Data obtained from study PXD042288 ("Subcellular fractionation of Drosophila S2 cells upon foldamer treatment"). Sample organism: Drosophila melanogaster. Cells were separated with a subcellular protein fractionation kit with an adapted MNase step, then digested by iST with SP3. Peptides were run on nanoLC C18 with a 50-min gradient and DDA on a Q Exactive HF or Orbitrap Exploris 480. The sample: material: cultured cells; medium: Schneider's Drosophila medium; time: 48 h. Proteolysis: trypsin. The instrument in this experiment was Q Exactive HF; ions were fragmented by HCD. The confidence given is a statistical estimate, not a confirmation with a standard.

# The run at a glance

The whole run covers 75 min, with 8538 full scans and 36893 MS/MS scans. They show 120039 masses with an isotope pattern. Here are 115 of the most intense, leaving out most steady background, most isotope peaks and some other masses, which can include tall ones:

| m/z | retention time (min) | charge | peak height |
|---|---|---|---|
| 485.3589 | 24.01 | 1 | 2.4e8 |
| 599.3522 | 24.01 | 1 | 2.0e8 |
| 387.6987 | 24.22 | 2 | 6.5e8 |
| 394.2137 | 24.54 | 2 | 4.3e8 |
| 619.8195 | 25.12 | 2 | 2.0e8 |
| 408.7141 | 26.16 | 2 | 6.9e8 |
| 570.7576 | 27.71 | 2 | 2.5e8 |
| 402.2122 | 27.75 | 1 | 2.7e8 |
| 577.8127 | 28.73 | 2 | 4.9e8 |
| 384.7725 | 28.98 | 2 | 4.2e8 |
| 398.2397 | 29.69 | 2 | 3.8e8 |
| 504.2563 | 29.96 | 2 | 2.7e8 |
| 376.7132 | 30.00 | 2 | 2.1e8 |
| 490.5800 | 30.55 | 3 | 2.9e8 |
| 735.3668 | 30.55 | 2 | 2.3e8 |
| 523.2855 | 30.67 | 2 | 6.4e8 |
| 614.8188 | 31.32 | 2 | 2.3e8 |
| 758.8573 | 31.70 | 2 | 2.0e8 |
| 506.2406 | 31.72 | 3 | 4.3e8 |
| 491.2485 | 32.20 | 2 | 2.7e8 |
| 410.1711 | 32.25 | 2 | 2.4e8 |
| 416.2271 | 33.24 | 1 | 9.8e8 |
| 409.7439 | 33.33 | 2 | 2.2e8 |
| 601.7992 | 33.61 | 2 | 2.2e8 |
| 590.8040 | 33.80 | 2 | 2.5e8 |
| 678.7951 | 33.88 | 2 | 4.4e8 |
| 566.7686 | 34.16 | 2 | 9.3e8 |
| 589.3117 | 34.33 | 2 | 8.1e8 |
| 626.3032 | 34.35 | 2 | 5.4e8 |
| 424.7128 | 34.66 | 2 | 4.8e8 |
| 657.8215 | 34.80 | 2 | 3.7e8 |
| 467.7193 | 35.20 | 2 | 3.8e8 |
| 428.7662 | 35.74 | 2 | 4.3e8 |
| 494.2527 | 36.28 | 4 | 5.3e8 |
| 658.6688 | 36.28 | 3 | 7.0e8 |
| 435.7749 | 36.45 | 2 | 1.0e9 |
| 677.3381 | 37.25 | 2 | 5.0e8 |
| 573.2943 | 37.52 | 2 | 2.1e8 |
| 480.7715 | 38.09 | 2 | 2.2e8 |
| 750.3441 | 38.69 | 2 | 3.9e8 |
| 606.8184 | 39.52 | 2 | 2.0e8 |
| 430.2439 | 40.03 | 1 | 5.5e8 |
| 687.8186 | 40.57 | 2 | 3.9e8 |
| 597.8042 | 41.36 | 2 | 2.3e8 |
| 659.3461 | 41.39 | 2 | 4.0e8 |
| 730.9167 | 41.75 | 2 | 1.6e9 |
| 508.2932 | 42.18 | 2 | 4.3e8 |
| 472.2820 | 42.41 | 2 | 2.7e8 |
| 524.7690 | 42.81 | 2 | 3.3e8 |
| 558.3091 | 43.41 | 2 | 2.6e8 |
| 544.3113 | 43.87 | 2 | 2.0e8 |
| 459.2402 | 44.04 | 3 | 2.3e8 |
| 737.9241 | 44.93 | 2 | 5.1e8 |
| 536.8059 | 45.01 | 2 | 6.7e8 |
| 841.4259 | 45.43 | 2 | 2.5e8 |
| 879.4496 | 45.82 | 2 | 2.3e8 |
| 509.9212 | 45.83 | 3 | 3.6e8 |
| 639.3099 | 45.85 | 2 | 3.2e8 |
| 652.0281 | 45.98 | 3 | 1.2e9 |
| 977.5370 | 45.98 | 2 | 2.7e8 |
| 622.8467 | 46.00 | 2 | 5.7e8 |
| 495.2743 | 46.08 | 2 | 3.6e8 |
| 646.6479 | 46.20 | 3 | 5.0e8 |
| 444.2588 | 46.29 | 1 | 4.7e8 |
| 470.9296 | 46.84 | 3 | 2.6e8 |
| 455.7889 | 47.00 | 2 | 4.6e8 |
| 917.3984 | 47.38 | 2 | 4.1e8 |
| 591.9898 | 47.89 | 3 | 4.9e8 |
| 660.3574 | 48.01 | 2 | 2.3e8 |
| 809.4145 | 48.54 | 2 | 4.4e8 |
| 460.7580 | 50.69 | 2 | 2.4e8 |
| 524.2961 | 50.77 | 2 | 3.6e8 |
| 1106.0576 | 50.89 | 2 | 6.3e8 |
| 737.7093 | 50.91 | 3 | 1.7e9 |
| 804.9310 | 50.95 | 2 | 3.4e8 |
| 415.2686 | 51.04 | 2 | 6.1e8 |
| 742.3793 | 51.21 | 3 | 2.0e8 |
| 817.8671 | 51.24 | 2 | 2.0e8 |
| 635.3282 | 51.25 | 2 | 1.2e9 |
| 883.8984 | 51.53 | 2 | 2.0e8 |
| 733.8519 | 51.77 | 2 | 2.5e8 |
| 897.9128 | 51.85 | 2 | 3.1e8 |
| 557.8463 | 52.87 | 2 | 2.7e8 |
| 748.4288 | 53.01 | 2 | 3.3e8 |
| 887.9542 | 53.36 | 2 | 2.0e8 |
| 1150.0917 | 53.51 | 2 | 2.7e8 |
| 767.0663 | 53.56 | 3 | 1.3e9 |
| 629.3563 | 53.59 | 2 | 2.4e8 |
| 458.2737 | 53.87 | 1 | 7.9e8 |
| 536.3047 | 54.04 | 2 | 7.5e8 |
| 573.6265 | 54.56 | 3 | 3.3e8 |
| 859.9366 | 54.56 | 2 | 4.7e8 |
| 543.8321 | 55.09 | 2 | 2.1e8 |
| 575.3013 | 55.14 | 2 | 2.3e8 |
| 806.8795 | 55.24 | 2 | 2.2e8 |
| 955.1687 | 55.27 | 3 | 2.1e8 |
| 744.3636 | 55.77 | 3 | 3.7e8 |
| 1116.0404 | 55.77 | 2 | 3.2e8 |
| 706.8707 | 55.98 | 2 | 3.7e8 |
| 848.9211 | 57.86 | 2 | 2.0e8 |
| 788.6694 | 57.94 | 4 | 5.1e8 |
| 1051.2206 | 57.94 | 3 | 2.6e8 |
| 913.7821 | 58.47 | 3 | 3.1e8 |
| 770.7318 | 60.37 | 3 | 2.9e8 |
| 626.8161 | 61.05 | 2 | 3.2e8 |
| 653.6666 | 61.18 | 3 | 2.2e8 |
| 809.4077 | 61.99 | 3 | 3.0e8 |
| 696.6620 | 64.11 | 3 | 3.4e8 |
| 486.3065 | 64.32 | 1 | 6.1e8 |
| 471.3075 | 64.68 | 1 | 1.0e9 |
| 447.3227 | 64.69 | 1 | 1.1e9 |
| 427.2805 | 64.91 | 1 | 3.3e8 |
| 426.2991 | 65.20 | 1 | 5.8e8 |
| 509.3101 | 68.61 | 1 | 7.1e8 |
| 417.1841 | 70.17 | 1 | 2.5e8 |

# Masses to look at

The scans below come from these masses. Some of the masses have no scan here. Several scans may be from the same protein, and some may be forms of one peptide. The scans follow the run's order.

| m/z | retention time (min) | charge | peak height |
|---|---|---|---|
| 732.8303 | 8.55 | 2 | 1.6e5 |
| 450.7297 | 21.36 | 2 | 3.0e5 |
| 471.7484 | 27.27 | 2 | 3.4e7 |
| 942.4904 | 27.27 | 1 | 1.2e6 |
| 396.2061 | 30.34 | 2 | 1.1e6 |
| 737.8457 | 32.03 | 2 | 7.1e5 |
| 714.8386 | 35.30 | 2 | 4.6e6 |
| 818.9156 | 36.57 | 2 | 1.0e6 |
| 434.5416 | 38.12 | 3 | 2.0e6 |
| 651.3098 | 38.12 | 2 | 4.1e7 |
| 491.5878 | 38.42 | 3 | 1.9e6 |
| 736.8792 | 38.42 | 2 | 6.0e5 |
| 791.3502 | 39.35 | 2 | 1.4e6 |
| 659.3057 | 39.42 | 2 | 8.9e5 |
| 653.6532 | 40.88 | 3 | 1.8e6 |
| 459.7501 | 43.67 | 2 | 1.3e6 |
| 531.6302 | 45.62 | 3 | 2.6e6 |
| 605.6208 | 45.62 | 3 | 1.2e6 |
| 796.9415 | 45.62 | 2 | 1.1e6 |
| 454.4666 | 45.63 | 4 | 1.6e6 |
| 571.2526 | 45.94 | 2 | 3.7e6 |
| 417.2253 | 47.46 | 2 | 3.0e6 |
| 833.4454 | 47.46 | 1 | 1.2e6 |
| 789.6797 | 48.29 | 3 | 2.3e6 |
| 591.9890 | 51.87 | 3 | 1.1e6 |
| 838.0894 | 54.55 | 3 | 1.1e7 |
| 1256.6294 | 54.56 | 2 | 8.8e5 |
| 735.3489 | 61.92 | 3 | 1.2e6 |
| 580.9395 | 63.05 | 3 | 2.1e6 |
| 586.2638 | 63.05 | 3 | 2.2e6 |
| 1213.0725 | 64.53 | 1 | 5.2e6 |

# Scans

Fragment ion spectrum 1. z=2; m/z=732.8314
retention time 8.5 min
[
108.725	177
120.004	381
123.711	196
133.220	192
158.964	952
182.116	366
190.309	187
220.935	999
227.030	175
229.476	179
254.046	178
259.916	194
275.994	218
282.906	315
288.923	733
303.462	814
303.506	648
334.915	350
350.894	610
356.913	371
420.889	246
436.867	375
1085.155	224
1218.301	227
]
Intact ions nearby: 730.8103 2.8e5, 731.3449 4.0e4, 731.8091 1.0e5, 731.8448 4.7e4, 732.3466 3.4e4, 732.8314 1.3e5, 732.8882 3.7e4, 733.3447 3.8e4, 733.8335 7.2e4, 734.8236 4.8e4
Peaks accounted for: no assignments
Suggested sequence: none found

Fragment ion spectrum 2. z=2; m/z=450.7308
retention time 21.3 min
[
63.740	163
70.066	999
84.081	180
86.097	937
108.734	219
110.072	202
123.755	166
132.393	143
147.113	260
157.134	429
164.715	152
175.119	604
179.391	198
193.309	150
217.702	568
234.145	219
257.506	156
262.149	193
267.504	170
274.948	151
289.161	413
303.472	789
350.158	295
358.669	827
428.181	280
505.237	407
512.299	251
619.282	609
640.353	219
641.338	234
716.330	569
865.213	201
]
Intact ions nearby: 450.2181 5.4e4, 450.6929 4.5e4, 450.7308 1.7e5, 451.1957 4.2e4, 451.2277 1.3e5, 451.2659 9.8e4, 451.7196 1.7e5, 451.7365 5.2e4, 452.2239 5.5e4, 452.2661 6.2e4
Peaks accounted for:
immonium P 70.066
immonium L/I 86.097
y6++ 358.669
y5 619.282
y1 175.119
y6 716.330
a2 157.134
y2 289.161
y4 505.237
y6-NH3++ 350.158
int. PNTD 428.181
Suggested sequence: IAPNTDNR (confidence 0.98)

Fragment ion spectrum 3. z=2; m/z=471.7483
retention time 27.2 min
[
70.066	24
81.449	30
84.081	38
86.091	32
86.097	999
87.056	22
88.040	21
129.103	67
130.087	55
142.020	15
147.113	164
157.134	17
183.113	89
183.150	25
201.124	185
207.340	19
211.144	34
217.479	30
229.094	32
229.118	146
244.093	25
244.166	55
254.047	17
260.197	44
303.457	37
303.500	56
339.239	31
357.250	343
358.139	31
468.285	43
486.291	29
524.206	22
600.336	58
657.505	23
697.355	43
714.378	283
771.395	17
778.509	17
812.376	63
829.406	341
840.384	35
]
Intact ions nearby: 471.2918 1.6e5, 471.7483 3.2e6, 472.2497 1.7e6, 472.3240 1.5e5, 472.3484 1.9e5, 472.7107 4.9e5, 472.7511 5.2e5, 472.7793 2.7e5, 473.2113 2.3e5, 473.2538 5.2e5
Peaks accounted for:
immonium L/I 86.097
y3 357.250
y7 829.406
y6 714.378
a2 201.124
y1 147.113
b2 229.118
y1-H2O 129.103
y7-NH3 812.376
y5 600.336
y1-NH3 130.087
y2 260.197
y4-H2O 468.285
y6-NH3 697.355
immonium K-NH3 84.081
int. PL 211.144
int. NN 229.094
int. NNE 358.139
y3-H2O 339.239
y4 486.291
int. PL-CO 183.150
int. NE 244.093
immonium P 70.066
immonium N 87.056
immonium D 88.040
Suggested sequence: LDNNEPLK (confidence 0.99)

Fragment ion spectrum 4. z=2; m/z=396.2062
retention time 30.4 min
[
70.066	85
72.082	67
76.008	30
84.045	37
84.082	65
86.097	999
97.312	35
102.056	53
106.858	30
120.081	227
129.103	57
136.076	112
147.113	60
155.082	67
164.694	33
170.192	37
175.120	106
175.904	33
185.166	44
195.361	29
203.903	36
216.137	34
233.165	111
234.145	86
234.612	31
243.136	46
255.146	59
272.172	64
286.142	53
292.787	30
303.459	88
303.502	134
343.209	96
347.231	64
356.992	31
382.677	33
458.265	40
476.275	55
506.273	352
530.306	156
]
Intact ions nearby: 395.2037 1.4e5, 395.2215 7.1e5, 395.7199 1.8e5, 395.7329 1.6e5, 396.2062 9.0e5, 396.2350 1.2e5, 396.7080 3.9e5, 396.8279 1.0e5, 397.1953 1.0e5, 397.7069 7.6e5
Peaks accounted for:
immonium L/I 86.097
y4 506.273
immonium Y 136.076
y1 175.120
y3 343.209
immonium P 70.066
y2 272.172
y2-NH3 255.146
b3 286.142
Suggested sequence: DGIYAPR (confidence 0.90)

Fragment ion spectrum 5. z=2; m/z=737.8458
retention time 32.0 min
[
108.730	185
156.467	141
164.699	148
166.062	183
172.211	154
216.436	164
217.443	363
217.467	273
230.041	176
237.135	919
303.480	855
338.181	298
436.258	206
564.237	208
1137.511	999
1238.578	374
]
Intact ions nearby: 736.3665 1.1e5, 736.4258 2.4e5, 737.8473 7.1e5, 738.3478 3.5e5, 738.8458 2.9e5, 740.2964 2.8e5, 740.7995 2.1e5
Peaks accounted for:
y10 1137.511
b2 237.135
y11 1238.578
b3 338.181
Suggested sequence: VHTPDQDATDFTK (confidence 0.60)

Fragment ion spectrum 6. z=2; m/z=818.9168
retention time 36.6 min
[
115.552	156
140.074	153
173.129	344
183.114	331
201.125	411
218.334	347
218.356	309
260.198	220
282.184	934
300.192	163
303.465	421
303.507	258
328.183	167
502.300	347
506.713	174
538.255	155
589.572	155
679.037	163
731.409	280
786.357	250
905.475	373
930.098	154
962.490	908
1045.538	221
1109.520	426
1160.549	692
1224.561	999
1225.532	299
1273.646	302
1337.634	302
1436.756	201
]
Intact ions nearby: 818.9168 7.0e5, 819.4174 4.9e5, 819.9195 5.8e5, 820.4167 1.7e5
Peaks accounted for:
y12 1224.561
b3-H2O 282.184
y10 962.490
y11 1109.520
b2 201.125
y9 905.475
y5 502.300
a2 173.129
b2-H2O 183.114
y13-CH4SO 1273.646
y13 1337.634
y7 731.409
y11-CH4SO 1045.538
y2 260.198
b3 300.192
Suggested sequence: VTVLDM[+15.9949]GSSTQGNAIK (confidence 0.99)

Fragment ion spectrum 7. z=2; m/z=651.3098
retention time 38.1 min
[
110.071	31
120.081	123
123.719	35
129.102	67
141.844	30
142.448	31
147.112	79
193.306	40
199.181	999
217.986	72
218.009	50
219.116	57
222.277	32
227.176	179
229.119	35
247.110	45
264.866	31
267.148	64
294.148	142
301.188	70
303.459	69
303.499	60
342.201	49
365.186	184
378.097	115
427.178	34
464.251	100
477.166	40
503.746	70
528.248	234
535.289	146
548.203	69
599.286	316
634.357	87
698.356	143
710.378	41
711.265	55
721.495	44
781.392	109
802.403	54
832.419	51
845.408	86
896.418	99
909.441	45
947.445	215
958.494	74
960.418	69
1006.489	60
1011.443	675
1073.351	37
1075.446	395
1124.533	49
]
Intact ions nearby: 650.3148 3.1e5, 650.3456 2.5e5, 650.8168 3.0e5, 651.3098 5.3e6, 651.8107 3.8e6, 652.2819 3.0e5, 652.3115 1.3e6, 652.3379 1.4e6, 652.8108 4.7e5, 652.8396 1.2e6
Peaks accounted for:
a2 199.181
y9-CH4SO 1011.443
y9 1075.446
y5 599.286
y4 528.248
y3 365.186
b2 227.176
y5-CH4SO 535.289
y6 698.356
y2 294.148
int. DDM[+15.9949] 378.097
y7-CH4SO 781.392
y4-CH4SO 464.251
y8-CH4SO 896.418
y6-CH4SO 634.357
y1 147.112
y3-CH4SO 301.188
y8 960.418
y1-H2O 129.102
int. M[+15.9949]V-CO 219.116
b3 342.201
y10-CH4SO 1124.533
int. M[+15.9949]V 247.110
int. DDM[+15.9949]V 477.166
int. ID 229.119
Suggested sequence: LIDDM[+15.9949]VAYAM[+15.9949]K (confidence 0.99)

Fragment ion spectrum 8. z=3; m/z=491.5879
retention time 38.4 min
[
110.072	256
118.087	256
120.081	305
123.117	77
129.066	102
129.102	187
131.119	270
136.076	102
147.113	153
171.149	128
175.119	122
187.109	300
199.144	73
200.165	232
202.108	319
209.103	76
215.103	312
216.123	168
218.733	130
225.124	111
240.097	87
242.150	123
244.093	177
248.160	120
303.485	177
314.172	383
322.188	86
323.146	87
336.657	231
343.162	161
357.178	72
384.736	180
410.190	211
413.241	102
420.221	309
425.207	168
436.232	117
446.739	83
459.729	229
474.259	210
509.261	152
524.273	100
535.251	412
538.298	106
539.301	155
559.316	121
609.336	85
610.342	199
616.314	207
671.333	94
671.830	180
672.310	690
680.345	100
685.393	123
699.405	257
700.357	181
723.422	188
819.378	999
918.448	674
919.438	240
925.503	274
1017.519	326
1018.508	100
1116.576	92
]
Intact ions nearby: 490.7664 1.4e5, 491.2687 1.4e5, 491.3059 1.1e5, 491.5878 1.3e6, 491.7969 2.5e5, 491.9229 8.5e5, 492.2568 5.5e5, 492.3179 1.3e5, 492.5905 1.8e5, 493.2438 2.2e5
Peaks accounted for:
y7 819.378
y6 672.310
y8 918.448
y5 535.251
int. DVV 314.172
y9 1017.519
int. DV 215.103
y4 420.221
immonium F 120.081
int. DV-CO 187.109
immonium H 110.072
y6++ 336.657
y8++ 459.729
y7++ 410.190
y11++ 616.314
y12-NH3++ 671.830
int. QD 244.093
int. QDV 343.162
y9++ 509.261
int. VV-CO 171.149
b2 242.150
y1 175.119
b2-NH3 225.124
b5-NH3 538.298
int. DVVV 413.241
y12++ 680.345
y12-H2O++ 671.333
y10 1116.576
int. VV 199.144
b3 357.178
Suggested sequence: IQDVVVFHDTSGR (confidence 0.99)

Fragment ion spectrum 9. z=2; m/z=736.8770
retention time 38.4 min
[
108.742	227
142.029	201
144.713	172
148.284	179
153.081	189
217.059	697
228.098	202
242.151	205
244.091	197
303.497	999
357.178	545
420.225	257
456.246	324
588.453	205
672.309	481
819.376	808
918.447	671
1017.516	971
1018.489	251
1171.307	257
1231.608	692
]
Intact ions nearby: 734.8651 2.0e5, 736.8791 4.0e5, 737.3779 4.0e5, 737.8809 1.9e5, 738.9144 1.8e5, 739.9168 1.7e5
The same neutral mass as scan 8, at another charge and at about the same time. Shared peaks include that scan's b2, b3, y4, y6, y7, y8 and y9.
Peaks accounted for:
y9 1017.516
y7 819.376
y11 1231.608
y8 918.447
b3 357.178
y6 672.309
b4 456.246
y4 420.225
b2 242.151
int. QD 244.091
Suggested sequence: IQDVVVFHDTSGR (confidence 0.99)

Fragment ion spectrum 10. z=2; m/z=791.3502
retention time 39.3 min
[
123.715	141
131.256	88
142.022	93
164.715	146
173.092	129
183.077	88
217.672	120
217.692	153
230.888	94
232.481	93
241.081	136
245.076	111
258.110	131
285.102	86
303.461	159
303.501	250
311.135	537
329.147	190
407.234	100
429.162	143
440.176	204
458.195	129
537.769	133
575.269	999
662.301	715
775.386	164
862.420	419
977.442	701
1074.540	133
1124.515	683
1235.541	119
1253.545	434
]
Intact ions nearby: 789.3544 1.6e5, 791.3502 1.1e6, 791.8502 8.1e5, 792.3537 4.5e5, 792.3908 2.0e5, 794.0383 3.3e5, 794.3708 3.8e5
Peaks accounted for:
y5 575.269
y6 662.301
y9 977.442
y10 1124.515
b3-H2O 311.135
y11 1253.545
y8 862.420
b4-H2O 440.176
b3 329.147
y7 775.386
int. SPDE 429.162
int. QE 258.110
a2 173.092
b4 458.195
y11-H2O 1235.541
int. DE 245.076
b2-H2O 183.077
Suggested sequence: EAQEFDSLSPDESK (confidence 0.99)

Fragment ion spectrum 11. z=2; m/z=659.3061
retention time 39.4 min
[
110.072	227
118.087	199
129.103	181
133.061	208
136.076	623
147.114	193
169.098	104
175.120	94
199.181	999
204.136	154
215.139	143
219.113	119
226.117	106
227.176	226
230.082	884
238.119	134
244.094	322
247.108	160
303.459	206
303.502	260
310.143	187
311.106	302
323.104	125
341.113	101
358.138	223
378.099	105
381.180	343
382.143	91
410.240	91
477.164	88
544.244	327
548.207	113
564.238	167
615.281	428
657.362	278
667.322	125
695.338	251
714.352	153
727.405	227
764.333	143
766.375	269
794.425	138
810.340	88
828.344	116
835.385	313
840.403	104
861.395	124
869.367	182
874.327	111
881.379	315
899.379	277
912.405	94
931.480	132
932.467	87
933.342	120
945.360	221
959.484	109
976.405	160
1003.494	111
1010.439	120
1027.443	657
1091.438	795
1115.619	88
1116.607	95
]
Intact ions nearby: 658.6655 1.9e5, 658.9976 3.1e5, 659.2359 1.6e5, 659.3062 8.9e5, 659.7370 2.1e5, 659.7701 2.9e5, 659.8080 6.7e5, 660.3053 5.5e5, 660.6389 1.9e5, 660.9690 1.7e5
Against scan 7, this peptide measures about 15.99 Da heavier. Recurring here: that scan's b2 and y1. Shifted by that mass: that scan's y2 to 310.143, y3 to 381.180, y4 to 544.244, y5 to 615.281, y6 to 714.352.
Peaks accounted for:
a2 199.181
y9 1091.438
y9-CH4SO 1027.443
immonium Y 136.076
y5 615.281
y3 381.180
y4 544.244
b2 227.176
y1 147.114
y2 310.143
y1-H2O 129.103
y8 976.405
y6 714.352
y7 861.395
int. DDM[+15.9949] 378.099
int. DDM[+15.9949]V 477.164
Suggested sequence: LIDDM[+15.9949]VAYAM[+31.9898]K (confidence 0.90)

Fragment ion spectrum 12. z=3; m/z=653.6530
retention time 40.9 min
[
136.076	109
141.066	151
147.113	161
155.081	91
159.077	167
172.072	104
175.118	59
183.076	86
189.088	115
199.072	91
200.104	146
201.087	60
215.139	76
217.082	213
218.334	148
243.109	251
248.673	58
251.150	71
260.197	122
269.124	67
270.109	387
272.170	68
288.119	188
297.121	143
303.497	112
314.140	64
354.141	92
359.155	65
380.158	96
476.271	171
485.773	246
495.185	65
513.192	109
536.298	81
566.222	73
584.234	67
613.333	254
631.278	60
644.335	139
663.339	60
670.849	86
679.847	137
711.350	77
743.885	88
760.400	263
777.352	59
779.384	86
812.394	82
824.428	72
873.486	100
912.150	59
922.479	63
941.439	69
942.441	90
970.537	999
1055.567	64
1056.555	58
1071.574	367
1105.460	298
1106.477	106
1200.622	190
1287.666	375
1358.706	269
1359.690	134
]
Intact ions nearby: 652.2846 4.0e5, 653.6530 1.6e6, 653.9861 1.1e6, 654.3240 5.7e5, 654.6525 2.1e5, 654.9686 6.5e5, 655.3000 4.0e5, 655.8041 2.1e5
Peaks accounted for:
y8 970.537
b3-H2O 270.109
y11 1287.666
y9 1071.574
y12 1358.706
y6 760.400
y5 613.333
int. ANG 243.109
y8++ 485.773
int. SE 217.082
y10 1200.622
b3 288.119
y4 476.271
b2 159.077
y1 147.113
b2-H2O 141.066
int. GAA 200.104
y11++ 644.335
y12++ 679.847
y2 260.197
int. SE-CO 189.088
b6-NH3 513.192
int. NG 172.072
y7 873.486
int. HSE 354.141
int. SE-H2O 199.072
y14++ 743.885
int. EA-H2O 183.076
y12-H2O++ 670.849
y9++ 536.298
int. PLFHSE 711.350
b7-NH3 584.234
b4 359.155
int. EA 201.087
b16-NH3++ 777.352
Suggested sequence: ASEANGAASETPLFHSELK (confidence 0.99)

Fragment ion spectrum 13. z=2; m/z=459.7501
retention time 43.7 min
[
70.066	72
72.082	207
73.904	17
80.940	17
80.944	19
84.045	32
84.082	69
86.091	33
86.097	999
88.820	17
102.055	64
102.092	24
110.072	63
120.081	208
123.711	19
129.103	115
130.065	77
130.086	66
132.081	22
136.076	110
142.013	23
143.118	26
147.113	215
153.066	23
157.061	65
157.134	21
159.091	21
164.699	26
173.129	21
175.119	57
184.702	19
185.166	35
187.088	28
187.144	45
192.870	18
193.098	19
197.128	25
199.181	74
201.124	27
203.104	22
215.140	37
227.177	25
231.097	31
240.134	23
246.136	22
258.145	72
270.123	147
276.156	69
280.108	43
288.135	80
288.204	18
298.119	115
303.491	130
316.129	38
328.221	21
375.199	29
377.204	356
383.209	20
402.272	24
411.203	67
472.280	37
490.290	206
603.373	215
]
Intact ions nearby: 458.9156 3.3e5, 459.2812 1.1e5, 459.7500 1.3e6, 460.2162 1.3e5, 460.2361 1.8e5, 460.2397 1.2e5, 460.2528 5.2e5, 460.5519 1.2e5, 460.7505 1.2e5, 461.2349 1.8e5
Peaks accounted for:
immonium L/I 86.097
y3 377.204
y1 147.113
y5 603.373
y4 490.290
b2-H2O 298.119
y1-H2O 129.103
a2 288.135
int. LI-CO 199.181
y2-H2O 258.145
y2 276.156
immonium K-NH3 84.082
b3-H2O 411.203
y1-NH3 130.086
a1 102.055
int. IT-CO 187.144
b2 316.129
int. IT 215.140
y4-H2O 472.280
immonium E-H2O 84.045
int. TE 231.097
int. IT-H2O 197.128
int. LI 227.177
int. TE-CO 203.104
immonium W 159.091
int. LIT 328.221
Suggested sequence: EWLITEK (confidence 0.99)

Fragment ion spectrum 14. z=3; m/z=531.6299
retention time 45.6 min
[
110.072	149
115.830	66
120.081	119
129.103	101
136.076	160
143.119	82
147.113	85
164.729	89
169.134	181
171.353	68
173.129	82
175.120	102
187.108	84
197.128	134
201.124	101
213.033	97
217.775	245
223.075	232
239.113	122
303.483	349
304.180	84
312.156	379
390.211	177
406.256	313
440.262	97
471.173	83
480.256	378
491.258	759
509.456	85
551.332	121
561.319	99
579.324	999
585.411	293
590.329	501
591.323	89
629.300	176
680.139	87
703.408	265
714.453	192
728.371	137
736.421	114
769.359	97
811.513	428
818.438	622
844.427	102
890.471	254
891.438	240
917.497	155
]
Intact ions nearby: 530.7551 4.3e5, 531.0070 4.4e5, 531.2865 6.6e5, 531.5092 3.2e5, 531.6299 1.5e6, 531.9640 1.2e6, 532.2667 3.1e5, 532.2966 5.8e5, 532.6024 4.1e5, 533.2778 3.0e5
Peaks accounted for:
b5 579.324
y4 491.258
y7 818.438
y5 590.329
int. PVD 312.156
b4 480.256
y6 703.408
b8 890.471
int. VP-CO 169.134
y3 390.211
y8 917.497
immonium H 110.072
int. VP 197.128
b2 239.113
a5 551.332
y1 175.120
int. VT 201.124
b5-H2O 561.319
int. VT-CO 173.129
Suggested sequence: HTIQVPVDLVTSQR (confidence 0.99)

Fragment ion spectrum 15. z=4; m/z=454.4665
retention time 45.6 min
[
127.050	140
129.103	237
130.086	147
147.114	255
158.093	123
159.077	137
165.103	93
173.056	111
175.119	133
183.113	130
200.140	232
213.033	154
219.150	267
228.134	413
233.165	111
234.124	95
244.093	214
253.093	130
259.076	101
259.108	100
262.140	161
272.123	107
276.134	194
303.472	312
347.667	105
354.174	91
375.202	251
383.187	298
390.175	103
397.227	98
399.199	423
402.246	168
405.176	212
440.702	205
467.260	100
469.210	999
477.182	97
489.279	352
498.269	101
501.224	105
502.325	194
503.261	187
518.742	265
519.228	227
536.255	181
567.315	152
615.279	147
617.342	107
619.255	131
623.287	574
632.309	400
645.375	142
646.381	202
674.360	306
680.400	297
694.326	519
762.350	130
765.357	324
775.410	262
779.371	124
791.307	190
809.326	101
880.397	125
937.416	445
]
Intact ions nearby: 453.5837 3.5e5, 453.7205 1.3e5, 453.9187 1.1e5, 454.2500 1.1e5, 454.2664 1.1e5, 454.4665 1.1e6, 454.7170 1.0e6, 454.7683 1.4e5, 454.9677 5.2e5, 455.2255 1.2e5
Peaks accounted for:
y9++ 469.210
y5 623.287
y6 694.326
y9 937.416
y3 399.199
b2 228.134
b5 632.309
y7 765.357
y7++ 383.187
y10++ 518.742
y1 147.114
b3 375.202
y1-H2O 129.103
a2 200.140
y4-NH3 519.228
int. GDA 244.093
int. FQE 405.176
y8++ 440.702
int. FQ 276.134
b4 503.261
y4 536.255
y2 262.140
y1-NH3 130.086
b5-NH3 615.279
int. AS 159.077
int. HD 253.093
b6-NH3 762.350
y8 880.397
b6 779.371
int. GD 173.056
int. VGD 272.123
y6++ 347.667
int. NFQ 390.175
int. SHHD 477.182
Suggested sequence: INFQEFVGDAASHHDK (confidence 0.99)

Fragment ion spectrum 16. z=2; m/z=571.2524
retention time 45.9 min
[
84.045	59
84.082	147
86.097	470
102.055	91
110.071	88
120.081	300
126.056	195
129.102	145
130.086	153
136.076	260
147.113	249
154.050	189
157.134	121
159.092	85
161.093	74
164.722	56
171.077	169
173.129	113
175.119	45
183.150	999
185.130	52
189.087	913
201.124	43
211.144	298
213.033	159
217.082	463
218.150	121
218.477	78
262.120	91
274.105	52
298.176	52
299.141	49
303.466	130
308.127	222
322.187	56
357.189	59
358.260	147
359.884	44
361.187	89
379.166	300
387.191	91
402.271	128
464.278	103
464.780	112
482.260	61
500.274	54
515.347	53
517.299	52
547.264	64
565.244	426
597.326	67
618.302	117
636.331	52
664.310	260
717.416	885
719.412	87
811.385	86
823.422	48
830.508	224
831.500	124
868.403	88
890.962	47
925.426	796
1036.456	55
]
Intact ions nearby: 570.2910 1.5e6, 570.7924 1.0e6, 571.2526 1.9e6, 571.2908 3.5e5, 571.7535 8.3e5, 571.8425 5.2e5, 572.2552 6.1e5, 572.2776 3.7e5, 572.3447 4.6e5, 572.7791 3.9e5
Peaks accounted for:
a2 189.087
y8 925.426
b2 217.082
y4 565.244
y3 379.166
immonium F 120.081
y5 664.310
y1 147.113
y2 308.127
y1-NH3 130.086
immonium K-NH3 84.082
y1-H2O 129.102
immonium E 102.055
int. GGF 262.120
int. GGFV 361.187
y7 868.403
y6 811.385
immonium W 159.092
immonium E-H2O 84.045
y9-H2O 1036.456
b3 274.105
Suggested sequence: SEGGFVWAC[+58.0055]K (confidence 0.90)

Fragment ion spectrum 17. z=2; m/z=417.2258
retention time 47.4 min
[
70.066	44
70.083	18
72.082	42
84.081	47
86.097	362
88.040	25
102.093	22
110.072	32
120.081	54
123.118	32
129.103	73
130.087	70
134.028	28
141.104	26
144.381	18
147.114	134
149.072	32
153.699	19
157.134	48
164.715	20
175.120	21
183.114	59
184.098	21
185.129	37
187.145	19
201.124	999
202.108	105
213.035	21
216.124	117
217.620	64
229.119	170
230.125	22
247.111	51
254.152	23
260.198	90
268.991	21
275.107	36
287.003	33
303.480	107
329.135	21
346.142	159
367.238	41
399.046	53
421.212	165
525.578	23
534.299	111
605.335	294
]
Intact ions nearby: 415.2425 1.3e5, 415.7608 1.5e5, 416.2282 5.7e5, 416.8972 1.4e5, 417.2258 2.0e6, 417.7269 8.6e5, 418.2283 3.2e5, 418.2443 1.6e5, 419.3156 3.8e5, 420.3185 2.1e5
Peaks accounted for:
a2 201.124
immonium L/I 86.097
y5 605.335
b2 229.119
y3 421.212
int. AIC[+58.0055] 346.142
y1 147.114
y4 534.299
y2 260.198
y1-H2O 129.103
y1-NH3 130.087
int. IC[+58.0055]-CO 247.111
int. LA-CO 157.134
immonium K-NH3 84.081
int. LA 185.129
int. IC[+58.0055] 275.107
a1 88.040
Suggested sequence: DLAIC[+58.0055]IK (confidence 0.90)

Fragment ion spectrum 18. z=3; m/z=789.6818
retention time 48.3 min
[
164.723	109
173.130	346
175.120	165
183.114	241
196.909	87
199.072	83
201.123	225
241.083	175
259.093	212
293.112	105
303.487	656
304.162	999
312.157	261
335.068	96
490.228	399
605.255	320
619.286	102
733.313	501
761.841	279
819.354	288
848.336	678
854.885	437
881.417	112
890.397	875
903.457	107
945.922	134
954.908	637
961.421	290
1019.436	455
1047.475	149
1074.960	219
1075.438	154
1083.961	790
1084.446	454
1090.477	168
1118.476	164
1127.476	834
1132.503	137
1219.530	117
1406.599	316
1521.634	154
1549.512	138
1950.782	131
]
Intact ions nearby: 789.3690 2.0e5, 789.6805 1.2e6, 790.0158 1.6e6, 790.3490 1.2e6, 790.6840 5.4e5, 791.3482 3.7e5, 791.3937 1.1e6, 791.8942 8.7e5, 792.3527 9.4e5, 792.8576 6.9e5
Peaks accounted for:
y2 304.162
y15++ 890.397
y19++ 1127.476
y18++ 1083.961
y7 848.336
y16++ 954.908
y6 733.313
y17++ 1019.436
y14++ 854.885
y4 490.228
a2 173.130
y5 605.255
b12 1406.599
y8 961.421
y13++ 819.354
y12++ 761.841
b3-H2O 312.157
b2-H2O 183.114
b2 201.123
y18-H2O++ 1074.960
int. EE 259.093
int. EE-H2O 241.083
y9 1090.477
y1 175.120
y19-H2O++ 1118.476
y18-NH3++ 1075.438
y16-H2O++ 945.922
y10 1219.530
Suggested sequence: LSEEEAADRFEEIDQDADER (confidence 0.99)

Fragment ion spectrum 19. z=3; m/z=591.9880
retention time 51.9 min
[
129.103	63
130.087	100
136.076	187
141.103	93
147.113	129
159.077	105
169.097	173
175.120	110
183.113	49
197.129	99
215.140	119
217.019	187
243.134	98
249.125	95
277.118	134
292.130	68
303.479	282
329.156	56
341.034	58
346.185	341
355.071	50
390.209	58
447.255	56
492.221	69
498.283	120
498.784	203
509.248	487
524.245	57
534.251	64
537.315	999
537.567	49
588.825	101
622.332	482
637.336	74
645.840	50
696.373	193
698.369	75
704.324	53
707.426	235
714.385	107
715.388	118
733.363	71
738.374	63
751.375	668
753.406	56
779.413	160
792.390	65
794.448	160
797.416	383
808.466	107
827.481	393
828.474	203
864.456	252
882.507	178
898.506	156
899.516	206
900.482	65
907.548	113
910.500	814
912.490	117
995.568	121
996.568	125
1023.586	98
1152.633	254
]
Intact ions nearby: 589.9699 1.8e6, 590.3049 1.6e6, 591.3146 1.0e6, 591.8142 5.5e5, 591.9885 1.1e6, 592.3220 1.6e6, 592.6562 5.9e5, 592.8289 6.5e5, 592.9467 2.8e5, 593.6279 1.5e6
Peaks accounted for:
b8 910.500
y6 751.375
y4 509.248
y5 622.332
b7 797.416
y3 346.185
b10 1152.633
y7 864.456
b6 696.373
immonium Y 136.076
a8 882.507
b7-H2O 779.413
int. TL 215.140
y1 175.120
int. TL-H2O 197.129
b9 1023.586
int. IE 243.134
y6-H2O 733.363
y4-NH3 492.221
b7-H2O++ 390.209
y3-NH3 329.156
Suggested sequence: LVRPDDTLIELYGNR (confidence 0.99)

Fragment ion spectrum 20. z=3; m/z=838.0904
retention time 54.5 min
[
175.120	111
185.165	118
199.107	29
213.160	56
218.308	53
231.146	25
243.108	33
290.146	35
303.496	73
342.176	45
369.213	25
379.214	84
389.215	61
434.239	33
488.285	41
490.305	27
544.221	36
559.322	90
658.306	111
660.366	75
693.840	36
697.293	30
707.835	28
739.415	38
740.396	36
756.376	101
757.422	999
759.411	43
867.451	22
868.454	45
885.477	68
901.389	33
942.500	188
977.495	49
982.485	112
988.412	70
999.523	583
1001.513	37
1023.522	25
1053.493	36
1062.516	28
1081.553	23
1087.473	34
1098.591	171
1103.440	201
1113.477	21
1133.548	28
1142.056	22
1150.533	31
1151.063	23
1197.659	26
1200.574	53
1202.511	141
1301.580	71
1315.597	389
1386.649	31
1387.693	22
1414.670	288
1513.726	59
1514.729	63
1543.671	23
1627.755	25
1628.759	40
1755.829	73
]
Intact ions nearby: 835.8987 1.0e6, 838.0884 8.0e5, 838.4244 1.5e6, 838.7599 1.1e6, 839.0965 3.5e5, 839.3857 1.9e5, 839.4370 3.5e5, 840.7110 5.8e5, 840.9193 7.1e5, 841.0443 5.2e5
Peaks accounted for:
y7 757.422
y10 999.523
b12 1315.597
b13 1414.670
y9 942.500
y11 1098.591
a2 185.165
y10-NH3 982.485
b12++ 658.306
y1 175.120
b7 756.376
y5 559.322
y7++ 379.214
y6 660.366
b17 1755.829
y8 885.477
b14 iso1 1514.729
y3 389.215
b14 1513.726
b2 213.160
b11 1200.574
y8-NH3 868.454
int. VGGQ 342.176
y4 488.285
b16 iso1 1628.759
y7-H2O 739.415
y7-NH3 740.396
b10 1053.493
y2 290.146
int. GGQ 243.108
y8-H2O++ 434.239
y22++ 1150.533
int. PT 199.107
b13++ 707.835
b21++ 1062.516
y12 1197.659
b16 1627.755
int. PTAV 369.213
y11-NH3 1081.553
y22-NH3++ 1142.056
Suggested sequence: LVDSGFHPEAFDVVGGQPTAVVDR (confidence 0.99)

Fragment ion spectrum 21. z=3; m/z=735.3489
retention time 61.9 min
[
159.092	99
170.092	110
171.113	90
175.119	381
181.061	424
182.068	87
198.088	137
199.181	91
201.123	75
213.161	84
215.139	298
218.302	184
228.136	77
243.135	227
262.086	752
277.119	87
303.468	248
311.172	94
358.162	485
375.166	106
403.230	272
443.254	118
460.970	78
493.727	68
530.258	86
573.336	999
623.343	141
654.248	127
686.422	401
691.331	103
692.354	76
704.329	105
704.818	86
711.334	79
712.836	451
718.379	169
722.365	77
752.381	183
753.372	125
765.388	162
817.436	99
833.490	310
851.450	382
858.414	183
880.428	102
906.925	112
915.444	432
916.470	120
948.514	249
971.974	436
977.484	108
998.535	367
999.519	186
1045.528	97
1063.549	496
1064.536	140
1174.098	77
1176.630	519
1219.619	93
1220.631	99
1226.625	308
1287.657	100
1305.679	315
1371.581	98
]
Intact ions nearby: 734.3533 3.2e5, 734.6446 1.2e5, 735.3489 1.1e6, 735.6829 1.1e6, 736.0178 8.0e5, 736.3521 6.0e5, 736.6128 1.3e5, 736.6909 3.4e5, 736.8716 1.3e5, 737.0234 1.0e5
Peaks accounted for:
y5 573.336
b2 262.086
y10 1176.630
y9 1063.549
int. ELD 358.162
y17++ 971.974
y16++ 915.444
y6 686.422
y1 175.119
y11 1305.679
y7 833.490
int. EL-CO 215.139
y3 403.230
y8 948.514
int. EL 243.135
y15++ 858.414
y13++ 765.388
b2-CH4SO 198.088
y16-NH3++ 906.925
b3 375.166
y11-H2O 1287.657
y9-H2O 1045.528
b3-CH4SO 311.172
int. LG 171.113
int. LN 228.136
Suggested sequence: NM[+15.9949]LNGESHELDDFLGILDR (confidence 0.99)

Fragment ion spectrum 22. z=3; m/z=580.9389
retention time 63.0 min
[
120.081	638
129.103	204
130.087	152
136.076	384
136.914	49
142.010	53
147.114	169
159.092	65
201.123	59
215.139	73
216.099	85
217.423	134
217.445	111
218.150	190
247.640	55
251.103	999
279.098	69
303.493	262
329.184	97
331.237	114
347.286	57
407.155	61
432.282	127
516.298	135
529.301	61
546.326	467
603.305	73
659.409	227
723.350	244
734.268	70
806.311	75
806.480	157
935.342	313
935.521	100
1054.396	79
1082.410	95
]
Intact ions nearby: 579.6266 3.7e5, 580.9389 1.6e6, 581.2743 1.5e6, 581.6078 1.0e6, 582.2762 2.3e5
Peaks accounted for:
a2 251.103
immonium F 120.081
y5 546.326
immonium Y 136.076
b7 935.342
y12-NH3++ 723.350
y6 659.409
y1-H2O 129.103
y2 218.150
y1 147.114
y7 806.480
y1-NH3 130.087
y4 432.282
y3 331.237
y8 935.521
int. INT 329.184
b8 1082.410
int. NT 216.099
int. TL 215.139
b2 279.098
y5-NH3 529.301
b3 407.155
y2-NH3 201.123
Suggested sequence: DYQETFEFINTLAK with a sodium ion in place of a proton (+21.982 Da) (unlocalised) (confidence 0.90)

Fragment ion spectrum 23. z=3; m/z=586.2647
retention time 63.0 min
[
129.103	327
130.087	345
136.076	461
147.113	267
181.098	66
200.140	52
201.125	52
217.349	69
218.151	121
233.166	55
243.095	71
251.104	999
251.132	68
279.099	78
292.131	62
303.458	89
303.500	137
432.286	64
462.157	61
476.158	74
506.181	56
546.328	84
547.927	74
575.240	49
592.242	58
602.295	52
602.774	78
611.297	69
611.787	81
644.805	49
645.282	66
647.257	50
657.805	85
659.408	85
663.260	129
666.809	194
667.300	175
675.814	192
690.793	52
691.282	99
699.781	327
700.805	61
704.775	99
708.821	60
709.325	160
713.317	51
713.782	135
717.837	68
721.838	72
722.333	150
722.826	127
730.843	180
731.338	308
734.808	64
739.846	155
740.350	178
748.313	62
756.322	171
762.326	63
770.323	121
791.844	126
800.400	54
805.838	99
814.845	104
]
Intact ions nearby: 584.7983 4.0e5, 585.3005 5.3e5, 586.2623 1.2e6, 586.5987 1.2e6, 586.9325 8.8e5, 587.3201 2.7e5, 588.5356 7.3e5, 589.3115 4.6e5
Relative to scan 22, this peptide measures about 15.98 Da heavier. The peaks in common include that scan's b2, y1, y2, y4, y5 and y6.
Peaks accounted for:
a2 251.104
immonium Y 136.076
y1-NH3 130.087
y1-H2O 129.103
y12-NH3++ 731.338
y1 147.113
y11-H2O++ 666.809
y11++ 675.814
y12-H2O++ 730.843
y12++ iso1 740.350
y11-NH3++ 667.300
y12++ 739.846
y2 218.151
y6 659.408
y5 546.328
b2 279.099
y10-NH3++ 602.774
y13+++ 547.927
y10++ 611.297
y4 432.286
int. YQ 292.131
y10-H2O++ 602.295
y2-NH3 201.125
y2-H2O 200.140
Suggested sequence: DYQETFEFINTLAK + a calcium ion in place of two protons (+37.947 Da) (site open) (confidence 0.90)

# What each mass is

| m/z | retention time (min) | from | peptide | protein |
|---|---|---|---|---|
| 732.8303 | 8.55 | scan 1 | unknown | - |
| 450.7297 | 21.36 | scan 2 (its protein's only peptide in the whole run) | IAPNTDNR | Cbp20 (rests on one peptide) |
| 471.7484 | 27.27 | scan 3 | LDNNEPLK | Idh |
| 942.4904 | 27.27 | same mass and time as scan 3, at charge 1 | LDNNEPLK | Idh |
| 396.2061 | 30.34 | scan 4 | DGIYAPR | Reticulocalbin-3 (Q7K1W8) |
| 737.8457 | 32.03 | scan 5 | VHTPDQDATDFTK (uncertain) | Thiamine pyrophosphokinase 1 (Q8T4A5), if the peptide is right |
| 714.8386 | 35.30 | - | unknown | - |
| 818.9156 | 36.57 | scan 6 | VTVLDM[+15.9949]GSSTQGNAIK | Zinc carboxypeptidase A 1 (Q86P95) |
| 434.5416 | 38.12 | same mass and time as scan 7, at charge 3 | LIDDM[+15.9949]VAYAM[+15.9949]K | Idh |
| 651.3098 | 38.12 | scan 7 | LIDDM[+15.9949]VAYAM[+15.9949]K | Idh |
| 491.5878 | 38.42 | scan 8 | IQDVVVFHDTSGR | Thiamine pyrophosphokinase 1 (Q8T4A5) |
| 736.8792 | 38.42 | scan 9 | IQDVVVFHDTSGR | Thiamine pyrophosphokinase 1 (Q8T4A5) |
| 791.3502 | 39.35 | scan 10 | EAQEFDSLSPDESK | Reticulocalbin-3 (Q7K1W8) |
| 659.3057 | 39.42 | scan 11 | LIDDM[+15.9949]VAYAM[+31.9898]K | Idh |
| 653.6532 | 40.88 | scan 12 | ASEANGAASETPLFHSELK | eIF2D |
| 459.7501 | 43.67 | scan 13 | EWLITEK | Reticulocalbin-3 (Q7K1W8) |
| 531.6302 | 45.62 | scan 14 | HTIQVPVDLVTSQR | Thiamine pyrophosphokinase 1 (Q8T4A5) |
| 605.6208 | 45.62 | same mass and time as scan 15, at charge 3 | INFQEFVGDAASHHDK | Reticulocalbin-3 (Q7K1W8) |
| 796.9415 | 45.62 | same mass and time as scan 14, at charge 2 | HTIQVPVDLVTSQR | Thiamine pyrophosphokinase 1 (Q8T4A5) |
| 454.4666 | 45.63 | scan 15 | INFQEFVGDAASHHDK | Reticulocalbin-3 (Q7K1W8) |
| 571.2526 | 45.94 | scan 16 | SEGGFVWAC[+58.0055]K | Idh |
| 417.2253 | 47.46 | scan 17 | DLAIC[+58.0055]IK | Idh |
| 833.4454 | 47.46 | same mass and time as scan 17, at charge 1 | DLAIC[+58.0055]IK | Idh |
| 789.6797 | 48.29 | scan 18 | LSEEEAADRFEEIDQDADER | Reticulocalbin-3 (Q7K1W8) |
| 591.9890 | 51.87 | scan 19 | LVRPDDTLIELYGNR | eIF2D |
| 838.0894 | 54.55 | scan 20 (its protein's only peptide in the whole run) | LVDSGFHPEAFDVVGGQPTAVVDR | SsRbeta (rests on one peptide) |
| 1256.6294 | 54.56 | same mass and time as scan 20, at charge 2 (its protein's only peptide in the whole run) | LVDSGFHPEAFDVVGGQPTAVVDR | SsRbeta (rests on one peptide) |
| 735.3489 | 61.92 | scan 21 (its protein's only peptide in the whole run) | NM[+15.9949]LNGESHELDDFLGILDR | RE36666p (Q9VMZ9) (rests on one peptide) |
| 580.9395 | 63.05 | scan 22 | DYQETFEFINTLAK and a sodium ion in place of a proton (+21.982 Da), position not fixed by the fragments | Idh |
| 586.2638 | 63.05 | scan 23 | DYQETFEFINTLAK + a calcium ion in place of two protons (+37.947 Da) (site open) | Idh |
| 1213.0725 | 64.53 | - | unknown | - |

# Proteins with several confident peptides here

- Scans 3, 7, 11, 16, 17, 22 and 23: 5 peptides of Isocitrate dehydrogenase [NADP] (Idh, B7Z0E0). These scans cover residues 311-331, 407-414, 436-442 and 452-465 of its 479 residues.
- Scans 4, 10, 13, 15 and 18: 5 peptides of Reticulocalbin-3 (CG9112, Q7K1W8). These scans cover residues 47-53, 79-92, 126-145 and 235-257 of its 342 residues.
- Scans 8, 9 and 14: 2 peptides of Thiamine pyrophosphokinase 1 (Dmel\CG14721, Q8T4A5). These scans cover residues 210-222 and 260-273 of its 345 residues. Scan 5 may belong here too.
- Scans 12 and 19: 2 peptides of Eukaryotic translation initiation factor 2D (eIF2D, Q9NG60). These scans cover residues 355-373 and 422-436 of its 563 residues.